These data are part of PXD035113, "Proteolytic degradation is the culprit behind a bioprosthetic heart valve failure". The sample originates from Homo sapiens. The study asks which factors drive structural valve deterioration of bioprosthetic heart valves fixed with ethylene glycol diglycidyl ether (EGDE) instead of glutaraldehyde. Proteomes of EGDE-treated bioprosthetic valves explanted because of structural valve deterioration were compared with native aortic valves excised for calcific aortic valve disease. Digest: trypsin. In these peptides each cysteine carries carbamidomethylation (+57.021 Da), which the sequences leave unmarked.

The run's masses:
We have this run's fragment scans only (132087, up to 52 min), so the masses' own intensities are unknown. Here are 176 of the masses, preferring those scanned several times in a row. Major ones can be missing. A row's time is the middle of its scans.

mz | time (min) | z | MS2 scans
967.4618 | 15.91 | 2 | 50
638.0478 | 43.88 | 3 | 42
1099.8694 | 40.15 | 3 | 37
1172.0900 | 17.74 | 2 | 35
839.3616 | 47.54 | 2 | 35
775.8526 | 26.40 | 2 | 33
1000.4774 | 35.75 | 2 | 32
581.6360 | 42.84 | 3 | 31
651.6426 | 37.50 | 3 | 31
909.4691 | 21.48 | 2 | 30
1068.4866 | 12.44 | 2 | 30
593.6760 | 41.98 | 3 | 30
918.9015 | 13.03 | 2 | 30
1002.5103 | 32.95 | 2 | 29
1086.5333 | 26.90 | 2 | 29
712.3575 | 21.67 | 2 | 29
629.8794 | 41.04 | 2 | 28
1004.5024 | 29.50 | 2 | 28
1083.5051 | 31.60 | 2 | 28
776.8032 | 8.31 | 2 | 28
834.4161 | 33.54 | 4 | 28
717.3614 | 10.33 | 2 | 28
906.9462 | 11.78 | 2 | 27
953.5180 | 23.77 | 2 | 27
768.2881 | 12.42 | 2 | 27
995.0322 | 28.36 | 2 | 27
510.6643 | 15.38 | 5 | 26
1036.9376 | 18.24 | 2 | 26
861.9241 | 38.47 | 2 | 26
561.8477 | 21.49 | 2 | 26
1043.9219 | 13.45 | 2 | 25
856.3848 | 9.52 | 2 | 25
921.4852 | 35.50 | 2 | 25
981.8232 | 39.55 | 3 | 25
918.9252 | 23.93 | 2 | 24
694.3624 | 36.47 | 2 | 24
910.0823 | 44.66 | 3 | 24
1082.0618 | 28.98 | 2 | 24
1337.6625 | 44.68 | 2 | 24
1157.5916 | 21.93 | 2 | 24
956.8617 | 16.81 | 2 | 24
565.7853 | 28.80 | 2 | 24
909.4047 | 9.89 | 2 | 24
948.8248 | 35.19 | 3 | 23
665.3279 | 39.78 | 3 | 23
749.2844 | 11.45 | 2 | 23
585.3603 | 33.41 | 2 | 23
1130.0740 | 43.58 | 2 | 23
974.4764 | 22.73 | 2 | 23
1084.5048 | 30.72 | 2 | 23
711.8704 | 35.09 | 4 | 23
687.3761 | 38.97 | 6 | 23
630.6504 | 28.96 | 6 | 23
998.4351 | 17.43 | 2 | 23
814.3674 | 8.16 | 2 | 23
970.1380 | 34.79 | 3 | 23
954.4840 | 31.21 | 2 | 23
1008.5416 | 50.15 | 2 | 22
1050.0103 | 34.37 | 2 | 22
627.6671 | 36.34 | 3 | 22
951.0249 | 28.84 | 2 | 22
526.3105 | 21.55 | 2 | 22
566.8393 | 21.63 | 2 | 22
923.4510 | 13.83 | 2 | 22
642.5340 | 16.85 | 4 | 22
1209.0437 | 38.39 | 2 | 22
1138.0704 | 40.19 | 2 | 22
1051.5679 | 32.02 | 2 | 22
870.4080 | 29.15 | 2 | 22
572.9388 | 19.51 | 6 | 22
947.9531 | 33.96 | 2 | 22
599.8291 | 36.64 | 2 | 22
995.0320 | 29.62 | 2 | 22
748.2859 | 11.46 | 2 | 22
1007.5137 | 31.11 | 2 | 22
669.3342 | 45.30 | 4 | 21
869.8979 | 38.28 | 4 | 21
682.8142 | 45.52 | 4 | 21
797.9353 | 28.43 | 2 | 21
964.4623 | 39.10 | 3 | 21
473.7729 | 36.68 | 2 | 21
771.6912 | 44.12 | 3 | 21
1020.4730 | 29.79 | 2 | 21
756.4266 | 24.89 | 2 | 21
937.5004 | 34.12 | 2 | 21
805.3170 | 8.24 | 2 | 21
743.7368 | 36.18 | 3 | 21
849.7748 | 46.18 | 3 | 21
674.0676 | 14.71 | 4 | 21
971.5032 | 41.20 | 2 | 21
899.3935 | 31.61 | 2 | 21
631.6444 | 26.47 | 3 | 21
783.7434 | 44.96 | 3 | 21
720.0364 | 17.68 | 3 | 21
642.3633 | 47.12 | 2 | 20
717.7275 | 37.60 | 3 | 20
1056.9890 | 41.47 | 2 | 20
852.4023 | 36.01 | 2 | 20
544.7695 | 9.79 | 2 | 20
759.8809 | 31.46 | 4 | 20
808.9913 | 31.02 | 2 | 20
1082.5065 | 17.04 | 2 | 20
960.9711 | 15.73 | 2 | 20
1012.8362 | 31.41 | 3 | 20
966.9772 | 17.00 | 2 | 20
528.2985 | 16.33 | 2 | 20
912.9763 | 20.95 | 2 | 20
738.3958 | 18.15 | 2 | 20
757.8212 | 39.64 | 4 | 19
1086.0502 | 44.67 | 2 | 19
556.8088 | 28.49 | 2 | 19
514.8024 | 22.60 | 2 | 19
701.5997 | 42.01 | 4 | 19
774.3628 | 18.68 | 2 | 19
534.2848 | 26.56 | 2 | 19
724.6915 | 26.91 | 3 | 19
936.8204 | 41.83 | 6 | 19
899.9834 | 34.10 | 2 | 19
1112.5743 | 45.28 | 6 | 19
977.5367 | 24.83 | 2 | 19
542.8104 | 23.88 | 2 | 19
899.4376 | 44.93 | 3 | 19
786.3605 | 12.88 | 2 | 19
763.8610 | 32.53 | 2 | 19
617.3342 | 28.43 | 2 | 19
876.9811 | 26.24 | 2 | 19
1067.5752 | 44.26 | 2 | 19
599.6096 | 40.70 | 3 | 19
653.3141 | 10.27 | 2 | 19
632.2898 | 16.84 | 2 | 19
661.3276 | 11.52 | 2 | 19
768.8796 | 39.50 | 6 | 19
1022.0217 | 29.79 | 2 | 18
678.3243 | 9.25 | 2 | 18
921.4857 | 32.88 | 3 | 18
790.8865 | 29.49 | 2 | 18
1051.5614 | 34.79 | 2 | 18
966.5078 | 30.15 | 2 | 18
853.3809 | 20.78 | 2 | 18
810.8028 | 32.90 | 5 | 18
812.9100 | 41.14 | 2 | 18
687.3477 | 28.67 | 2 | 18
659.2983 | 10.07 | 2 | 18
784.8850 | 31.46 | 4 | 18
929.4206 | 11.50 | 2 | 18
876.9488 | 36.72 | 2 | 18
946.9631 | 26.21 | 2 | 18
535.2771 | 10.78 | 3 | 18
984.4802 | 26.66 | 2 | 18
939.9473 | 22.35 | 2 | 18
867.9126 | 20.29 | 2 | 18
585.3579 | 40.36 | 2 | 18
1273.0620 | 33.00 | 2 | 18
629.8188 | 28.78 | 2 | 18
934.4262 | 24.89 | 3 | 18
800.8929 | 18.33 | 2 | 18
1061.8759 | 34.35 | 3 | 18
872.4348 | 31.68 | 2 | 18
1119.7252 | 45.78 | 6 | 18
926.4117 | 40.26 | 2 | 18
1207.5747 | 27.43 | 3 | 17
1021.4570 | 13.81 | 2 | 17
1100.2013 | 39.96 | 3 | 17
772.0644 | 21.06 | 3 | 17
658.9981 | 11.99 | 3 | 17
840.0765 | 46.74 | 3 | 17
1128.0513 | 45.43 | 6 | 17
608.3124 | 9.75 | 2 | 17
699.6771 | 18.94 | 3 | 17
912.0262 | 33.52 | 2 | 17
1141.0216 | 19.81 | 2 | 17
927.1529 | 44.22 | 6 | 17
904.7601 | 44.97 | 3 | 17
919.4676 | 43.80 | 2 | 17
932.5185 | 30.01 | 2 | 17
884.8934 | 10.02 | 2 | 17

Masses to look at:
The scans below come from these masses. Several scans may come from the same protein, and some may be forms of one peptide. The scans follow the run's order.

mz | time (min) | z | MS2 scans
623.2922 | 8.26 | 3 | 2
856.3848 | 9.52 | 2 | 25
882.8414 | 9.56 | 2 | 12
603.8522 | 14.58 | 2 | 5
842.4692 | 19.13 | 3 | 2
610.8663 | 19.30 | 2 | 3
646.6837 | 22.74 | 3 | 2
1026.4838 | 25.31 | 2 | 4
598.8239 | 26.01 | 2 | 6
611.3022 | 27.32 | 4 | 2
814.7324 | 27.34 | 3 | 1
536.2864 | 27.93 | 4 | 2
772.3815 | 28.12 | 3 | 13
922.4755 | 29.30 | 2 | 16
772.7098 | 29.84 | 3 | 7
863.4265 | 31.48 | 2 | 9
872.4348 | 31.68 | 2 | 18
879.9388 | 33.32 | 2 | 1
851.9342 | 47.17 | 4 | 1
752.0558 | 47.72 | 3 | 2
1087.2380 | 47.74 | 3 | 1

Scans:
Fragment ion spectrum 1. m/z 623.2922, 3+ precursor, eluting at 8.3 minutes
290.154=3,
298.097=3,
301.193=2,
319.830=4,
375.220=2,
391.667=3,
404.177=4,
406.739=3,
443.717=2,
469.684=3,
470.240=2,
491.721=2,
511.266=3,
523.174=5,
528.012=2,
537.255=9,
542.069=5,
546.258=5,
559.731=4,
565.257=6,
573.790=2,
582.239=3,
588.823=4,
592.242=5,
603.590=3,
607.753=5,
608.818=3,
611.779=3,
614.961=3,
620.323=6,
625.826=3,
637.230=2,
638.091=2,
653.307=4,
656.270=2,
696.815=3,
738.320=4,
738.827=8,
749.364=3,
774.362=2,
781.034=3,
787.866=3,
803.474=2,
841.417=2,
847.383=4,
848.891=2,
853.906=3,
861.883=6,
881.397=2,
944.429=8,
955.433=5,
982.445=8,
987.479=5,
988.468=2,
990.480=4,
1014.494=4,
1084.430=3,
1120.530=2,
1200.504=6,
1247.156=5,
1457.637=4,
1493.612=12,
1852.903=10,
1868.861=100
Ranked matches:
1. RSYSCQVTHEGSTVEK (confidence 90%)
From: Immunoglobulin lambda constant 2 (IGLC2, P0DOY2) (or a close relative)
Fragment ions:
b8 982.45
y6 620.32
y9 987.48
b13-H2O^2+ 738.32
y15-H2O^2+ 847.38
y7 749.36
b12^2+ 696.82
b6^2+ 391.67
b14-H2O^2+ 787.87
y8^2+ 443.72
y3 375.22
b7 881.40
b8^2+ 491.72
b5-NH3 637.23

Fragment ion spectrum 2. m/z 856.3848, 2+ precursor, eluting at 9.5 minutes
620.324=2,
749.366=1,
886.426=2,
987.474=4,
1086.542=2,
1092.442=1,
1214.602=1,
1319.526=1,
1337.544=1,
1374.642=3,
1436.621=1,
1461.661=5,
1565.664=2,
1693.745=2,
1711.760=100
Against scan 1, the neutral mass is about 156.10 Da lighter. Recurring here: that scan's y6, y7 and y9.
Ranked matches:
1. SYSCQVTHEGSTVEK (confidence 99%)
From: Immunoglobulin lambda constant 2 (IGLC2, P0DOY2) (or a close relative)
Fragment ions:
precursor 1711.76
y13 1461.66
y9 987.47
y12 1374.64
y6 620.32
y10 1086.54
b14 1565.66
y8 886.43
b12-H2O 1319.53
y7 749.37
b9 1092.44
b13 1436.62
b12 1337.54
y11 1214.60

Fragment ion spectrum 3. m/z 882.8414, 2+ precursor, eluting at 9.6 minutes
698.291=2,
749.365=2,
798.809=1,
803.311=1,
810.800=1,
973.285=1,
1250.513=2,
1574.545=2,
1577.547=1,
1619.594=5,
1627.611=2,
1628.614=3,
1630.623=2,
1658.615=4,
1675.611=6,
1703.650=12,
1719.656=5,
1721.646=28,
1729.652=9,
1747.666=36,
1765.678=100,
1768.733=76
Ranked matches:
1. SYSCQVTHEGSTVEK + an iron(III) ion in place of three protons (+52.911 Da) (site open) (confidence 30%)
From: Immunoglobulin lambda constant 2 (IGLC2, P0DOY2) (or a close relative), if the peptide is right
Fragment ions: nothing assigned

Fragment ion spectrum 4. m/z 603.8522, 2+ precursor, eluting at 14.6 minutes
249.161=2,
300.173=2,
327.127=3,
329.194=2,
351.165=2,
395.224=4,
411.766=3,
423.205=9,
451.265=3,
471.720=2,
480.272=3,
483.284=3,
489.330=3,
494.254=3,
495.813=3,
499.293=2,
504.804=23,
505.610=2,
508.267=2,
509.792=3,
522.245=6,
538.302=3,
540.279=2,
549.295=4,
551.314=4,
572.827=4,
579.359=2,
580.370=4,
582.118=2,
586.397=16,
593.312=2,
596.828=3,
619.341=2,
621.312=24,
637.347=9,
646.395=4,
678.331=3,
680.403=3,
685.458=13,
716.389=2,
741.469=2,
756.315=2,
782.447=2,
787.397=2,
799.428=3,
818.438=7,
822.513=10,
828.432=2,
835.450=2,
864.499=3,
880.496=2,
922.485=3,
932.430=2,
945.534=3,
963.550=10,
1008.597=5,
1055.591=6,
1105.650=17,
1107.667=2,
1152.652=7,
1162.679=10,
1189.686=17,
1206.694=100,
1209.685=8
Ranked matches:
1. TPWHVTIKPK (confidence 99%)
From: Complement C2 (C2, P06681)
Fragment ions:
precursor 1206.69
b5 621.31
y8^2+ 504.80
y9 1105.65
y5 586.40
y6 685.46
y7 822.51
b8 963.55
b4 522.25
y8 1008.60
b8-H2O 945.53
a4 494.25
HVTI internal 451.27
y7^2+ 411.77
b7 835.45

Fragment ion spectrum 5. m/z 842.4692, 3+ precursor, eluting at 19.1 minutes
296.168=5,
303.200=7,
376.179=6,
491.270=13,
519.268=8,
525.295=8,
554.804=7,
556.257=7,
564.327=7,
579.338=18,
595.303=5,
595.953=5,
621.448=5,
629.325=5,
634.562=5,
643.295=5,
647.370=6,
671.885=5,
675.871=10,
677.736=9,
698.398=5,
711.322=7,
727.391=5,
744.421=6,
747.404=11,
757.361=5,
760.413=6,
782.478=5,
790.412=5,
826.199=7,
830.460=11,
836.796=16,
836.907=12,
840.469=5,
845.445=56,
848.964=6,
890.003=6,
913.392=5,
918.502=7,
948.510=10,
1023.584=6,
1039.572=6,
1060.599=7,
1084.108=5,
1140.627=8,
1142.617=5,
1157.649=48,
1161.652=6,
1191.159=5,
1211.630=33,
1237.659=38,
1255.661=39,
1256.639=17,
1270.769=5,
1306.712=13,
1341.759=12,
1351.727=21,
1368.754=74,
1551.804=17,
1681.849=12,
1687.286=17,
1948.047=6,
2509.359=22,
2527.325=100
Ranked matches:
1. ALGTHVIHSTHTLPLTVTSQQGVK (confidence 90%)
From: Latent-transforming growth factor beta-binding protein 1 (LTBP1, Q14766)
Fragment ions:
b13 1368.75
y11 1157.65
b12 1255.66
b12-H2O 1237.66
y11^2+ 579.34
precursor-NH3^3+ 836.80
y7 747.40
b13-H2O^2+ 675.87
b22^2+ 1140.63
y3 303.20
y10 1060.60
y19^2+ 1023.58
b20-NH3^2+ 1039.57
b17^2+ 890.00
y16^2+ 848.96
y6-NH3 629.33
b16^2+ 840.47
y21^2+ 1142.62

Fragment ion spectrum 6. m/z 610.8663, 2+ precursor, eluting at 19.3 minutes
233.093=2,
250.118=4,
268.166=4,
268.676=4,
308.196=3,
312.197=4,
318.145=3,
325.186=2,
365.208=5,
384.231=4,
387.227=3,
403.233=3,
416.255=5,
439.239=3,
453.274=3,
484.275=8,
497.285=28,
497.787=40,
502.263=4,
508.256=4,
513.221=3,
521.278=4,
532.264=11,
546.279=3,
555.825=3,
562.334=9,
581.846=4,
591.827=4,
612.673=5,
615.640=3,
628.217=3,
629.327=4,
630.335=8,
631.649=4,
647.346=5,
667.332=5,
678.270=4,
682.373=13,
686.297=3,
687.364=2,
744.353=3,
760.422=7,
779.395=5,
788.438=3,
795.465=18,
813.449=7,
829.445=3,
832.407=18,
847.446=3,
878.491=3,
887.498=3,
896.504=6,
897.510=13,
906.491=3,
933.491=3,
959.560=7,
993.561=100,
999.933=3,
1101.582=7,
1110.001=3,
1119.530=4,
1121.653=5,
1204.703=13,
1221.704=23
Ranked matches:
1. VKPTLATYLSK (confidence 99%)
From: Secreted frizzled-related protein 4 (SFRP4, Q6FHJ7)
Fragment ions:
y9 993.56
y9^2+ 497.29
y7 795.47
y6 682.37
PTLAT internal 484.28
y8 896.50
y10 1121.65
b3-NH3 308.20
y8-H2O 878.49

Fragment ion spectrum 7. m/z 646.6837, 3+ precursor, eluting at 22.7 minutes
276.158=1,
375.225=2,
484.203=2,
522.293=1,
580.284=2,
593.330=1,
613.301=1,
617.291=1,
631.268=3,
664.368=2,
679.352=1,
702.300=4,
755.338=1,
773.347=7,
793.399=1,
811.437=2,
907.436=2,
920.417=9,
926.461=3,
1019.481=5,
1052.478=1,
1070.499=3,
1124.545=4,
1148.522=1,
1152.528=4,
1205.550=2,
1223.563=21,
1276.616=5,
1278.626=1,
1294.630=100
Ranked matches:
1. LVLIRHGESTWNLENR at M+1 (confidence 60%)
From: Probable phosphoglycerate mutase 4 (PGAM4, Q8N0Y7), if the peptide is right
Fragment ions:
y8 1019.48
y10 1205.55
y9 1148.52

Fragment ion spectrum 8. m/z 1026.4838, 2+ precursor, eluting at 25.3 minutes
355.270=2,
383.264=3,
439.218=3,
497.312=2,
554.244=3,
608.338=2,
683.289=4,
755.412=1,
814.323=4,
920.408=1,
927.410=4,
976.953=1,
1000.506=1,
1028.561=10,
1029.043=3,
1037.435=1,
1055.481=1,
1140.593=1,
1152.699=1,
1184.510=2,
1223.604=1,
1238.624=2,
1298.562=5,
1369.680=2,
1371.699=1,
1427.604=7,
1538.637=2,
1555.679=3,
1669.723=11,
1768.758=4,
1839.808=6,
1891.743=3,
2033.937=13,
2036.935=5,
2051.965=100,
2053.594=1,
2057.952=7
Ranked matches:
1. VLAVNQENEQLMEDYEK (confidence 99%)
From: Alpha-actinin-1 (ACTN1, P12814)
Fragment ions:
precursor 2051.97
y13 1669.72
y11 1427.60
y15 1839.81
y10 1298.56
y14 1768.76
y5 683.29
y7 927.41
y6 814.32
y4 554.24
y12 1555.68
y3 439.22
b4 383.26
b5 497.31
a4 355.27
b12 1369.68
b11 1238.62
b6-NH3 608.34
y9 1184.51
y12-NH3 1538.64
y8 1055.48
y15^2+ 920.41
y16^2+ 976.95

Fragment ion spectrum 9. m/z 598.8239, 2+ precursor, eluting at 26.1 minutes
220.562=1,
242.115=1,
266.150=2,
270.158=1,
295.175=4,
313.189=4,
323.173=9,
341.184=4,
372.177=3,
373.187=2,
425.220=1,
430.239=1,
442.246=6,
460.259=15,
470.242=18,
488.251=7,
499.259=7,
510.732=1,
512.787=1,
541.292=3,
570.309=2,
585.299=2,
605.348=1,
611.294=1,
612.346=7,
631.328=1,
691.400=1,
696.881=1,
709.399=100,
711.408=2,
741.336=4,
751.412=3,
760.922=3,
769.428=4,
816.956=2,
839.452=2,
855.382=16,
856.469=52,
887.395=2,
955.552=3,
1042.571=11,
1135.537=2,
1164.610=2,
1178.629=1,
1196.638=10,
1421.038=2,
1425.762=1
Ranked matches: no peptide assigned

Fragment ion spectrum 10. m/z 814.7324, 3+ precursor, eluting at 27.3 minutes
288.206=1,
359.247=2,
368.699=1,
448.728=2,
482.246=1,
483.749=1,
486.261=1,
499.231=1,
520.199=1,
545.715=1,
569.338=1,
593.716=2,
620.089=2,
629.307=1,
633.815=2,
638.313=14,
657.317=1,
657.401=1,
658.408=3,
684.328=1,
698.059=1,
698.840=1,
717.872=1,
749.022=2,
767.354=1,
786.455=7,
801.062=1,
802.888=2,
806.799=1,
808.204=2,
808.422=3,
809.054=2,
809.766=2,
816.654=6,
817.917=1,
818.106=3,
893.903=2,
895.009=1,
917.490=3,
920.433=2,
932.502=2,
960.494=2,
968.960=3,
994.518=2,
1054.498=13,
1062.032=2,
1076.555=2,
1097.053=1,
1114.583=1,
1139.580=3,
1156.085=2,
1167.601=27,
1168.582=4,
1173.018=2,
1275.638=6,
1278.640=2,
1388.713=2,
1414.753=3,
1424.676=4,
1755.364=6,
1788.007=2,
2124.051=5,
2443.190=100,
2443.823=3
Ranked matches:
1. MSTHARPICLPCTMEANLALR (confidence 99%)
From: Complement C2 (C2, P06681)
Fragment ions:
b10 1167.60
y11^2+ 638.31
b9 1054.50
y7 786.46
y11 1275.64
b12 1424.68
y8 917.49
precursor-NH3^3+ 809.05
y20^2+ 1156.09
y12 1388.71
y3 359.25
y18^2+ 1062.03
y6 657.40
y2 288.21
y11-H2O^2+ 629.31
y5-NH3 569.34
b6 684.33

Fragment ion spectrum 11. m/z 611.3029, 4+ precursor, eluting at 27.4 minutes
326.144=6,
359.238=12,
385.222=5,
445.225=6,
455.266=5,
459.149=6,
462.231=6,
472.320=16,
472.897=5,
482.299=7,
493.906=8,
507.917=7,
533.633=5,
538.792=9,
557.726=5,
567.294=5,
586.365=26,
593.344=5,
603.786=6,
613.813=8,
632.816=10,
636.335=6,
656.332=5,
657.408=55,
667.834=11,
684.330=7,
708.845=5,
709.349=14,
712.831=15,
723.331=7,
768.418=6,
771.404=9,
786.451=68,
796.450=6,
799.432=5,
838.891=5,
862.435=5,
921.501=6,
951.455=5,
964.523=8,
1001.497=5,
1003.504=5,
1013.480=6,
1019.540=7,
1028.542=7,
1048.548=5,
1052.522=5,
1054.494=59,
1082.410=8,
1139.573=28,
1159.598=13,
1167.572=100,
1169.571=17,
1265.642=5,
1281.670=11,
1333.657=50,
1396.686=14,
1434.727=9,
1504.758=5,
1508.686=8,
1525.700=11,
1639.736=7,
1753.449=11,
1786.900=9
Same neutral mass as scan 10, at another charge and at about the same time. Shared peaks include scan 10's b6, b9, y3, y6 and y7.
Ranked matches:
1. MSTHARPICLPCTMEANLALR (confidence 99%)
From: Complement C2 (C2, P06681)
Fragment ions:
b10 1167.57
y7 786.45
b9 1054.49
y6 657.41
a10 1139.57
y5 586.37
y4 472.32
b12^2+ 712.83
y3 359.24
b13 1525.70
b11^2+ 632.82
b13-NH3 1508.69
b6 684.33
b14-NH3 1639.74
STH internal 326.14
a6 656.33
y9-NH3 1001.50

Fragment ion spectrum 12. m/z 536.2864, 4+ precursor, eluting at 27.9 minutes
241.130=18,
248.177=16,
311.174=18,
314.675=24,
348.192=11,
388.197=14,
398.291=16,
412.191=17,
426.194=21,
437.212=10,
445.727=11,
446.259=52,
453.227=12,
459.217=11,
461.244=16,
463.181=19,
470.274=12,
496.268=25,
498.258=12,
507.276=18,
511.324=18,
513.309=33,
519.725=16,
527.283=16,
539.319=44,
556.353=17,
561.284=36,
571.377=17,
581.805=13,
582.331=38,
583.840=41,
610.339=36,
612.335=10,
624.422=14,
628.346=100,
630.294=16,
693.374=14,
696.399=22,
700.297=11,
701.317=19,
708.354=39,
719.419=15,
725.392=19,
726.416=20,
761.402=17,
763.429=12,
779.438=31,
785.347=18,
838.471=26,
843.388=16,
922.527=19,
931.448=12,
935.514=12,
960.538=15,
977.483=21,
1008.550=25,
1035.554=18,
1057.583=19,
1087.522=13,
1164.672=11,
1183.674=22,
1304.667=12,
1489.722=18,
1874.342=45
Ranked matches: none found

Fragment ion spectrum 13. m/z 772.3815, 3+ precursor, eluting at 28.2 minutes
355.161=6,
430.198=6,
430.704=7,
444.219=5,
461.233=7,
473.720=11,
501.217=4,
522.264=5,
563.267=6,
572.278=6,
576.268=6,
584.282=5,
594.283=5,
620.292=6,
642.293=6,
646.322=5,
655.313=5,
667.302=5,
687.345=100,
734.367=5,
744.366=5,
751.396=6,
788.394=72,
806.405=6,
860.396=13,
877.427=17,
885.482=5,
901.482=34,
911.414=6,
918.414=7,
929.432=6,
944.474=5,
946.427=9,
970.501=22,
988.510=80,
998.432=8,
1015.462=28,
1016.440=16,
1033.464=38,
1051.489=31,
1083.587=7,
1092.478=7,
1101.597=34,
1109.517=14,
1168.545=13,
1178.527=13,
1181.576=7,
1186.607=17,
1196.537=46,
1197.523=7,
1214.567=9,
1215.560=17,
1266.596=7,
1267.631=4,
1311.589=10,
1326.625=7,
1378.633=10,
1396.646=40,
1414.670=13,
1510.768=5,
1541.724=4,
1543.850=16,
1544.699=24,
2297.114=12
Ranked matches:
1. QSNNKYAASSYLSLTPEQWK (confidence 90%)
From: Immunoglobulin lambda constant 2 (IGLC2, P0DOY2) (or a close relative)
Fragment ions:
y5 687.35
y8 988.51
y6 788.39
b11-H2O 1196.54
b13-H2O 1396.65
b10-H2O 1033.46
y7 901.48
y9 1101.60
b10 1051.49
y8-H2O 970.50
b8 877.43
b8-NH3 860.40
b13 1414.67
b9-H2O^2+ 473.72
b9-H2O 946.43
b11 1214.57
b8-NH3^2+ 430.70
y9-H2O 1083.59
b11-NH3 1197.52
b5 572.28
PEQ internal 355.16
b8-H2O^2+ 430.20
y3-NH3 444.22
b12-H2O^2+ 655.31

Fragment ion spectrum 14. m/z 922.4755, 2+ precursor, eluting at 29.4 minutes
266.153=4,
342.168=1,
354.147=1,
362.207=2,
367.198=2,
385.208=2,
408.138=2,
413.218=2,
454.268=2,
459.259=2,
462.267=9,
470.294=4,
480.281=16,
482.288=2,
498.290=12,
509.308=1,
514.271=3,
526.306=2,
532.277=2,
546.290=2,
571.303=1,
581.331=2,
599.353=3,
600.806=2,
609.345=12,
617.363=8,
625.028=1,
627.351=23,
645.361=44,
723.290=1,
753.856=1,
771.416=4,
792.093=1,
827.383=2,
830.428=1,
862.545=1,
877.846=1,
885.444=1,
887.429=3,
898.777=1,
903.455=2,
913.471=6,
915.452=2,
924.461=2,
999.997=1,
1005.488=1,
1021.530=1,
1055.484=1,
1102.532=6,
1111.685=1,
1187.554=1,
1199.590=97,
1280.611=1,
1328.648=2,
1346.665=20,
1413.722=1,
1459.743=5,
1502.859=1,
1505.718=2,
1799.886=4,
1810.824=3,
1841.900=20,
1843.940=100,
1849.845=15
Ranked matches:
1. PSVTLFPPSSEELQANK (confidence 90%)
From: Immunoglobulin lambda constant 2 (IGLC2, P0DOY2) (or a close relative)
Fragment ions:
precursor 1843.94
y11 1199.59
b6 645.36
b6-H2O 627.35
y12 1346.67
b5-H2O 480.28
b5 498.29
a6 617.36
precursor-H2O^2+ 913.47
y10 1102.53
y13 1459.74
a5 470.29
b3-H2O 266.15
y12-H2O 1328.65
b4 385.21
TLF internal 362.21
b4-H2O 367.20
TLFP internal 459.26
y15^2+ 830.43
y9 1005.49

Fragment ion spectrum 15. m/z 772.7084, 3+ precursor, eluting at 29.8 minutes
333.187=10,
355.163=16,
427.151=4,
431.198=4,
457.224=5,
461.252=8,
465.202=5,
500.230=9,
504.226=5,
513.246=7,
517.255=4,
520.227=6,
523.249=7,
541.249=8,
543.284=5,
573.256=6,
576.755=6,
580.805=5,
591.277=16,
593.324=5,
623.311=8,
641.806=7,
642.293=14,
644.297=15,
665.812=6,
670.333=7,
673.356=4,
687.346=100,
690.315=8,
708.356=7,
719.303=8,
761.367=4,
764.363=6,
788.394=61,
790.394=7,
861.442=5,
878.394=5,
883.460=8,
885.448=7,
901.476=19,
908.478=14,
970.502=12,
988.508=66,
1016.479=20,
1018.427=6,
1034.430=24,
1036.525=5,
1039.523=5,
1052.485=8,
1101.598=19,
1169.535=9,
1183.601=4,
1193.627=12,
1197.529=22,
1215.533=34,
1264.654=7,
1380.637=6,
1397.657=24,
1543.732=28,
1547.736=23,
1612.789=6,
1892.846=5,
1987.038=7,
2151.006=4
Ranked matches:
1. QSNN(deam)KYAASSYLSLTPEQWK (confidence 45%)
2. QSN(deam)NKYAASSYLSLTPEQWK (confidence 45%)
3. Q(deam)SNNKYAASSYLSLTPEQWK (confidence 10%)
From: Immunoglobulin lambda constant 2 (IGLC2, P0DOY2) (or a close relative)
Fragment ions for the first candidate:
y5 687.35
y8 988.51
y6 788.39
b11 1215.53
b13-H2O 1397.66
b11-H2O 1197.53
y9 1101.60
y7 901.48
PEQ internal 355.16
y8-H2O 970.50
y2 333.19
y3 461.25
y7-H2O 883.46
b6-NH3 719.30
b10 1052.49
y10 1264.65
b5 573.26
b8 878.39
b4-H2O 427.15
b8-NH3^2+ 431.20

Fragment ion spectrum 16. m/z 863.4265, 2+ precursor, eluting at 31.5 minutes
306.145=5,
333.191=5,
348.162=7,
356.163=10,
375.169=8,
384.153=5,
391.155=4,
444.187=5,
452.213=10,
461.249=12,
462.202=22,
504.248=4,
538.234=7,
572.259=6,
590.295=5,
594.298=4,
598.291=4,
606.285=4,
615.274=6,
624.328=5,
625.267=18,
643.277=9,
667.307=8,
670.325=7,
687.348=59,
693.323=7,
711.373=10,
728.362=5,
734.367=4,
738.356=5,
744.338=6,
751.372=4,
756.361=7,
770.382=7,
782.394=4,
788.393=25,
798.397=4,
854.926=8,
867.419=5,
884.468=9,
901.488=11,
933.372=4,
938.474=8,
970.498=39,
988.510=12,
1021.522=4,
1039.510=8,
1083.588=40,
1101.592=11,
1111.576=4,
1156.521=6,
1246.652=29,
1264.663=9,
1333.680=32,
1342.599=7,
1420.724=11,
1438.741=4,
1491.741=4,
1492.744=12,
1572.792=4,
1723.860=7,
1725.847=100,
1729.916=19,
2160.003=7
Relative to scan 13, the neutral mass is about 589.28 Da lighter. Shared peaks include scan 13's y5, y6 and y7.
Ranked matches:
1. YAASSYLS(-h2o)LTPEQWK (confidence 90%)
From: Immunoglobulin lambda constant 2 (IGLC2, P0DOY2) (or a close relative)
Fragment ions:
precursor 1725.85
y5 687.35
y9 1083.59
y8 970.50
y11 1333.68
y10 1246.65
y6 788.39
b5-H2O 462.20
b6-H2O 625.27
y3 461.25
y12 1420.72
y7 901.49
b6 643.28
y7-NH3 884.47
b9 938.47
b10 1039.51
b4-H2O 375.17
precursor-NH3^2+ 854.93
b7 756.36
y6-H2O 770.38
y5-NH3 670.33
a7 728.36
EQW internal 444.19
b7-H2O 738.36
y4 590.30
y2 333.19
b3 306.15
y13 1491.74

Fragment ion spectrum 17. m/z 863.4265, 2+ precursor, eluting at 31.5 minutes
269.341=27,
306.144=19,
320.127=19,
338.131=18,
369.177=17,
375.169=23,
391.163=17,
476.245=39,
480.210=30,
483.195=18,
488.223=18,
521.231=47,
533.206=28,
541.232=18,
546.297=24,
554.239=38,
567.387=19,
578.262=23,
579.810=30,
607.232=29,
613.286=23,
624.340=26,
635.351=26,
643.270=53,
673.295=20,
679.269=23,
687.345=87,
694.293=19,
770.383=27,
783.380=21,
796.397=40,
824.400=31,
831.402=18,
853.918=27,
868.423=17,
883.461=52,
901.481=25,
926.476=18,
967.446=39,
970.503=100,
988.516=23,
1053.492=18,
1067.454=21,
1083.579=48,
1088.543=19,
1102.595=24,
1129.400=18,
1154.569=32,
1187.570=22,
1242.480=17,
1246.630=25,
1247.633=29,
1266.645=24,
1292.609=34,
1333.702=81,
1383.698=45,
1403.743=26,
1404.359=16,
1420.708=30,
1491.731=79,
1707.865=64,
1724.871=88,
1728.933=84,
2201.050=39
Ranked matches: unidentified

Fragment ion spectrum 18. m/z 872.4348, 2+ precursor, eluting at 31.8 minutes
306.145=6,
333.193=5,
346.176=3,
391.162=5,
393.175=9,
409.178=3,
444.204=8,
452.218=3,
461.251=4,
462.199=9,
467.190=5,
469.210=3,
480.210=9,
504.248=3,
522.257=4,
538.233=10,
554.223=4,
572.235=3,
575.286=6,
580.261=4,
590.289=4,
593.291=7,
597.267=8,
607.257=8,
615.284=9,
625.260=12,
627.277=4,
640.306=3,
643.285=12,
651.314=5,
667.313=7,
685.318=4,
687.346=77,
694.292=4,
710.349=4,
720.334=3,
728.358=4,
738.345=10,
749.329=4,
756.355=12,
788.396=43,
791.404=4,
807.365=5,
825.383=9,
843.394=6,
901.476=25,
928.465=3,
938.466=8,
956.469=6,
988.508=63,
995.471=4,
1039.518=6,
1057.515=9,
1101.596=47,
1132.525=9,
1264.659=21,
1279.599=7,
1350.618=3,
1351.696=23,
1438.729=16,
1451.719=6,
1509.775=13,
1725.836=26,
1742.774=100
Against scan 16, the neutral mass is about 18.02 Da heavier. Shared peaks include that scan's b6, b7, y2, y3, y4, y5, y6 and y7. Shifted by that mass: that scan's b9 to 956.47, b10 to 1057.52, y8 to 988.51, y9 to 1101.60, y10 to 1264.66.
Ranked matches:
1. YAASSYLSLTPEQWK (confidence 99%)
From: Immunoglobulin lambda constant 2 (IGLC2, P0DOY2) (or a close relative)
Fragment ions:
y5 687.35
y8 988.51
y9 1101.60
y6 788.40
y7 901.48
y11 1351.70
y10 1264.66
y12 1438.73
y13 1509.78
b6-H2O 625.26
b6 643.29
b7 756.36
b7-H2O 738.35
b4 393.18
b5 480.21
b5-H2O 462.20
b10 1057.52
b8-H2O 825.38
b9-H2O 938.47
b3 306.15
b10-H2O 1039.52
b8 843.39
b9 956.47
y2 333.19
y4 590.29
y3 461.25
a7 728.36
a5 452.22

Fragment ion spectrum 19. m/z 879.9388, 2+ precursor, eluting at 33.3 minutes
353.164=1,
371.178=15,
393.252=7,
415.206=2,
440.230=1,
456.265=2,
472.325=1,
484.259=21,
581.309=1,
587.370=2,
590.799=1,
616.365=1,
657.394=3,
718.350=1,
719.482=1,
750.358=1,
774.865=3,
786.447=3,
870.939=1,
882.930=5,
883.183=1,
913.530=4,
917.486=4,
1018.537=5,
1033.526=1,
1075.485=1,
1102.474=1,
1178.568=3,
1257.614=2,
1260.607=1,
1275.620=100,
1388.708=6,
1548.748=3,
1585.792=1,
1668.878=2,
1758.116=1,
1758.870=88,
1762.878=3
Compared with scan 10, the neutral mass is about 683.31 Da lighter. Shared peaks include that scan's y7, y8, y11 and y12. Shifted by that mass: scan 10's b9 to 371.18 (b3 here).
Ranked matches:
1. PICLPCTMEANLALR (confidence 99%)
From: Complement C2 (C2, P06681)
Fragment ions:
y11 1275.62
precursor 1758.87
b4 484.26
b3 371.18
y12 1388.71
y9 1018.54
y8 917.49
y10 1178.57
y7 786.45
y13 1548.75
y13^2+ 774.87
a4 456.27
y11-H2O 1257.61
precursor-H2O^2+ 870.94
b3-H2O 353.16
b9 1102.47
y4 472.33
b5 581.31

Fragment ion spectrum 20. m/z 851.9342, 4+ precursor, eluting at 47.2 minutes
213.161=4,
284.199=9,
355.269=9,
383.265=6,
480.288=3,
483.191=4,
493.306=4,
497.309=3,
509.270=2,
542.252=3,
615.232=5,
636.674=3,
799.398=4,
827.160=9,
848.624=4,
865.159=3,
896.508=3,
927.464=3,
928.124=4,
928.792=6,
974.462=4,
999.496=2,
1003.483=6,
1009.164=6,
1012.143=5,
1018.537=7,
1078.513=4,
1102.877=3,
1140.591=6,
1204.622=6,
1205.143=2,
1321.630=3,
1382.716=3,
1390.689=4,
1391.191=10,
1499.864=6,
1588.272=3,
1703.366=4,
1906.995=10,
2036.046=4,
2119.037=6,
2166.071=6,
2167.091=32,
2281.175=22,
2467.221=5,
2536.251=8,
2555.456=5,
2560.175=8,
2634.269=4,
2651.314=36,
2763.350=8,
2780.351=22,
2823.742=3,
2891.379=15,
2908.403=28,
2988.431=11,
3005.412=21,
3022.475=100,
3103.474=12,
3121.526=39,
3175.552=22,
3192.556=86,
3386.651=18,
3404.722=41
Relative to scan 8, this peptide measures about 1352.75 Da heavier. Shared peaks include scan 8's b4 and b5. Shifted by that mass: that scan's y4 to 1907.00 (y15 here), y5 to 2036.05 (y16 here), y6 to 2167.09 (y17 here), y10 to 2651.31 (y21 here), y11 to 2780.35 (y22 here).
Ranked matches:
1. VLAVNQENEQLMEDYEKLASDLLEWIRR (confidence 99%)
From: Alpha-actinin-1 (ACTN1, P12814)
Fragment ions:
y24 3022.48
y26 3192.56
precursor 3404.72
y25 3121.53
y21 2651.31
y17 2167.09
y23 2908.40
y26-NH3 3175.55
y22 2780.35
y24-NH3 3005.41
y23-NH3 2891.38
y25-H2O 3103.47
y15 1907.00
y22^2+ 13C 1391.19
a4 355.27
b3 284.20
y22-NH3 2763.35
y16^2+ 1018.54
b4 383.27
y18^2+ 1140.59
y19^2+ 1204.62
y12 1499.86
y21-NH3 2634.27
y22^2+ 1390.69
b2 213.16
y16 2036.05
y7^2+ 493.31
b5-NH3 480.29
y14^2+ 896.51
b5 497.31
y26-NH3^2+ 1588.27
y22^3+ 927.46

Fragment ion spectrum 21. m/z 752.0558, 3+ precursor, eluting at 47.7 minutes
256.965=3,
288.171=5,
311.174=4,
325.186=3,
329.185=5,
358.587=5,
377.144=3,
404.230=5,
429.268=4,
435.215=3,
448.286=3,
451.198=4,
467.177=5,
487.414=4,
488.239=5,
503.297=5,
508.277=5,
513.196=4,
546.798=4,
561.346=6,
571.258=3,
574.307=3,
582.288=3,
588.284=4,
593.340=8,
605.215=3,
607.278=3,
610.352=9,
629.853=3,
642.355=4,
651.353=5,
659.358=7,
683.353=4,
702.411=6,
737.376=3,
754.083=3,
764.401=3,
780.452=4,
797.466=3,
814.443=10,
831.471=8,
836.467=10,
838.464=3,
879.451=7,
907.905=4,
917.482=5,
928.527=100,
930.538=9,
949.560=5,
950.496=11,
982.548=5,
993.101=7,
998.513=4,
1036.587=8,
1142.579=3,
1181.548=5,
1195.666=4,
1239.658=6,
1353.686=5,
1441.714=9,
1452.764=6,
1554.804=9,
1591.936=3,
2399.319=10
Ranked matches:
1. (carb)-ATLVCLISDFYPGAVTVAWK (confidence 35%)
From: Immunoglobulin lambda constant 2 (IGLC2, P0DOY2) (or a close relative), if the peptide is right
Fragment ions:
y9 928.53
b7 814.44
y8 831.47
y12 1353.69
y3 404.23
b3 329.19
y4 503.30
SDFY internal 513.20
b5 588.28
b6-H2O 683.35
b3-H2O 311.17
b9-H2O 998.51
PGAV internal 325.19

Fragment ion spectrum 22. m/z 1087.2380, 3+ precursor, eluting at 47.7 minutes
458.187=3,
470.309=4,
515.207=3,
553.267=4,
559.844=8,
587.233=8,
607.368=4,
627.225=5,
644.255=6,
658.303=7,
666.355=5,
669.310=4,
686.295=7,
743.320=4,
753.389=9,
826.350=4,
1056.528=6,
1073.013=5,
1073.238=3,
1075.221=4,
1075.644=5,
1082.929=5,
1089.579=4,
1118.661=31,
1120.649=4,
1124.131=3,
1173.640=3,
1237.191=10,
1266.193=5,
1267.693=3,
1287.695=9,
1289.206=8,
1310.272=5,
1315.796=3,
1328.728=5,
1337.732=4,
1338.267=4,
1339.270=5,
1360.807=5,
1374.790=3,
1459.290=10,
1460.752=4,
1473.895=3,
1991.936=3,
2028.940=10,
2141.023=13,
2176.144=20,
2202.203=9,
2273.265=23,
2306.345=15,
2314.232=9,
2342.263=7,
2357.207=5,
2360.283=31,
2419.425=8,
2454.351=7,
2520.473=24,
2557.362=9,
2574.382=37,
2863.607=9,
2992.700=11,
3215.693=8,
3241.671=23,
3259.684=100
Ranked matches:
1. VQDDEVGDGTTSVTVLAAELLREAESLIAKK at M+2 (confidence 60%)
From: T-complex protein 1 subunit beta (CCT2, P78371), if the peptide is right
Fragment ions:
b5 587.23
a6 658.30
b6 686.30
b7 743.32
b4 458.19

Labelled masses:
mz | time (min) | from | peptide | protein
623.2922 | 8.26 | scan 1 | RSYSCQVTHEGSTVEK | IGLC2 (or a close relative)
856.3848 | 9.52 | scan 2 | SYSCQVTHEGSTVEK | IGLC2 (or a close relative)
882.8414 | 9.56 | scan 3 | SYSCQVTHEGSTVEK, carrying an iron(III) ion in place of three protons (+52.911 Da) at an undetermined site (only a guess) | IGLC2 (or a close relative), if the peptide is right
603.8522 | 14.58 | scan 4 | TPWHVTIKPK | C2
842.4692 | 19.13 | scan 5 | ALGTHVIHSTHTLPLTVTSQQGVK | LTBP1
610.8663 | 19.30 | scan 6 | VKPTLATYLSK | SFRP4
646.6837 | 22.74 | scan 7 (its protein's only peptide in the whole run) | LVLIRHGESTWNLENR at M+1 (uncertain) | PGAM4, if the peptide is right (rests on one peptide)
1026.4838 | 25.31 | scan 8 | VLAVNQENEQLMEDYEK | ACTN1
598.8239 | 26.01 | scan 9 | no label | -
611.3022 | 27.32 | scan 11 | MSTHARPICLPCTMEANLALR | C2
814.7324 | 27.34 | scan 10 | MSTHARPICLPCTMEANLALR | C2
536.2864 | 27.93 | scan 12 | no label | -
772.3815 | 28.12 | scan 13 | QSNNKYAASSYLSLTPEQWK | IGLC2 (or a close relative)
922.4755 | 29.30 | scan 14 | PSVTLFPPSSEELQANK | IGLC2 (or a close relative)
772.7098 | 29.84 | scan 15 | QSNN(deam)KYAASSYLSLTPEQWK (site uncertain) | IGLC2 (or a close relative)
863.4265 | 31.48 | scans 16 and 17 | YAASSYLS(-h2o)LTPEQWK | IGLC2 (or a close relative)
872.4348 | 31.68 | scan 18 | YAASSYLSLTPEQWK | IGLC2 (or a close relative)
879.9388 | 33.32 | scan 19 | PICLPCTMEANLALR | C2
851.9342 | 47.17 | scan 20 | VLAVNQENEQLMEDYEKLASDLLEWIRR | ACTN1
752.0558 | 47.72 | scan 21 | (carb)-ATLVCLISDFYPGAVTVAWK (only a guess) | IGLC2 (or a close relative), if the peptide is right
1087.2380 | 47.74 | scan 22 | VQDDEVGDGTTSVTVLAAELLREAESLIAKK at M+2 (uncertain) | CCT2, if the peptide is right

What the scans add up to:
- Scans 1, 2, 13, 14, 15, 16 and 18: 5 peptides of Immunoglobulin lambda constant 2 (IGLC2, P0DOY2). These scans cover residues 7-23, 61-80 and 83-98 of its 106 residues. Each could also come from a close relative. Scans 3 and 21 may belong here too.
- Scans 4, 10, 11 and 19: 3 peptides of Complement C2 (C2, P06681). These scans cover residues 478-487 and 573-593 of its 752 residues.
- Scans 8 and 20: 2 peptides of Alpha-actinin-1 (ACTN1, P12814). These scans cover residues 265-292 of its 892 residues.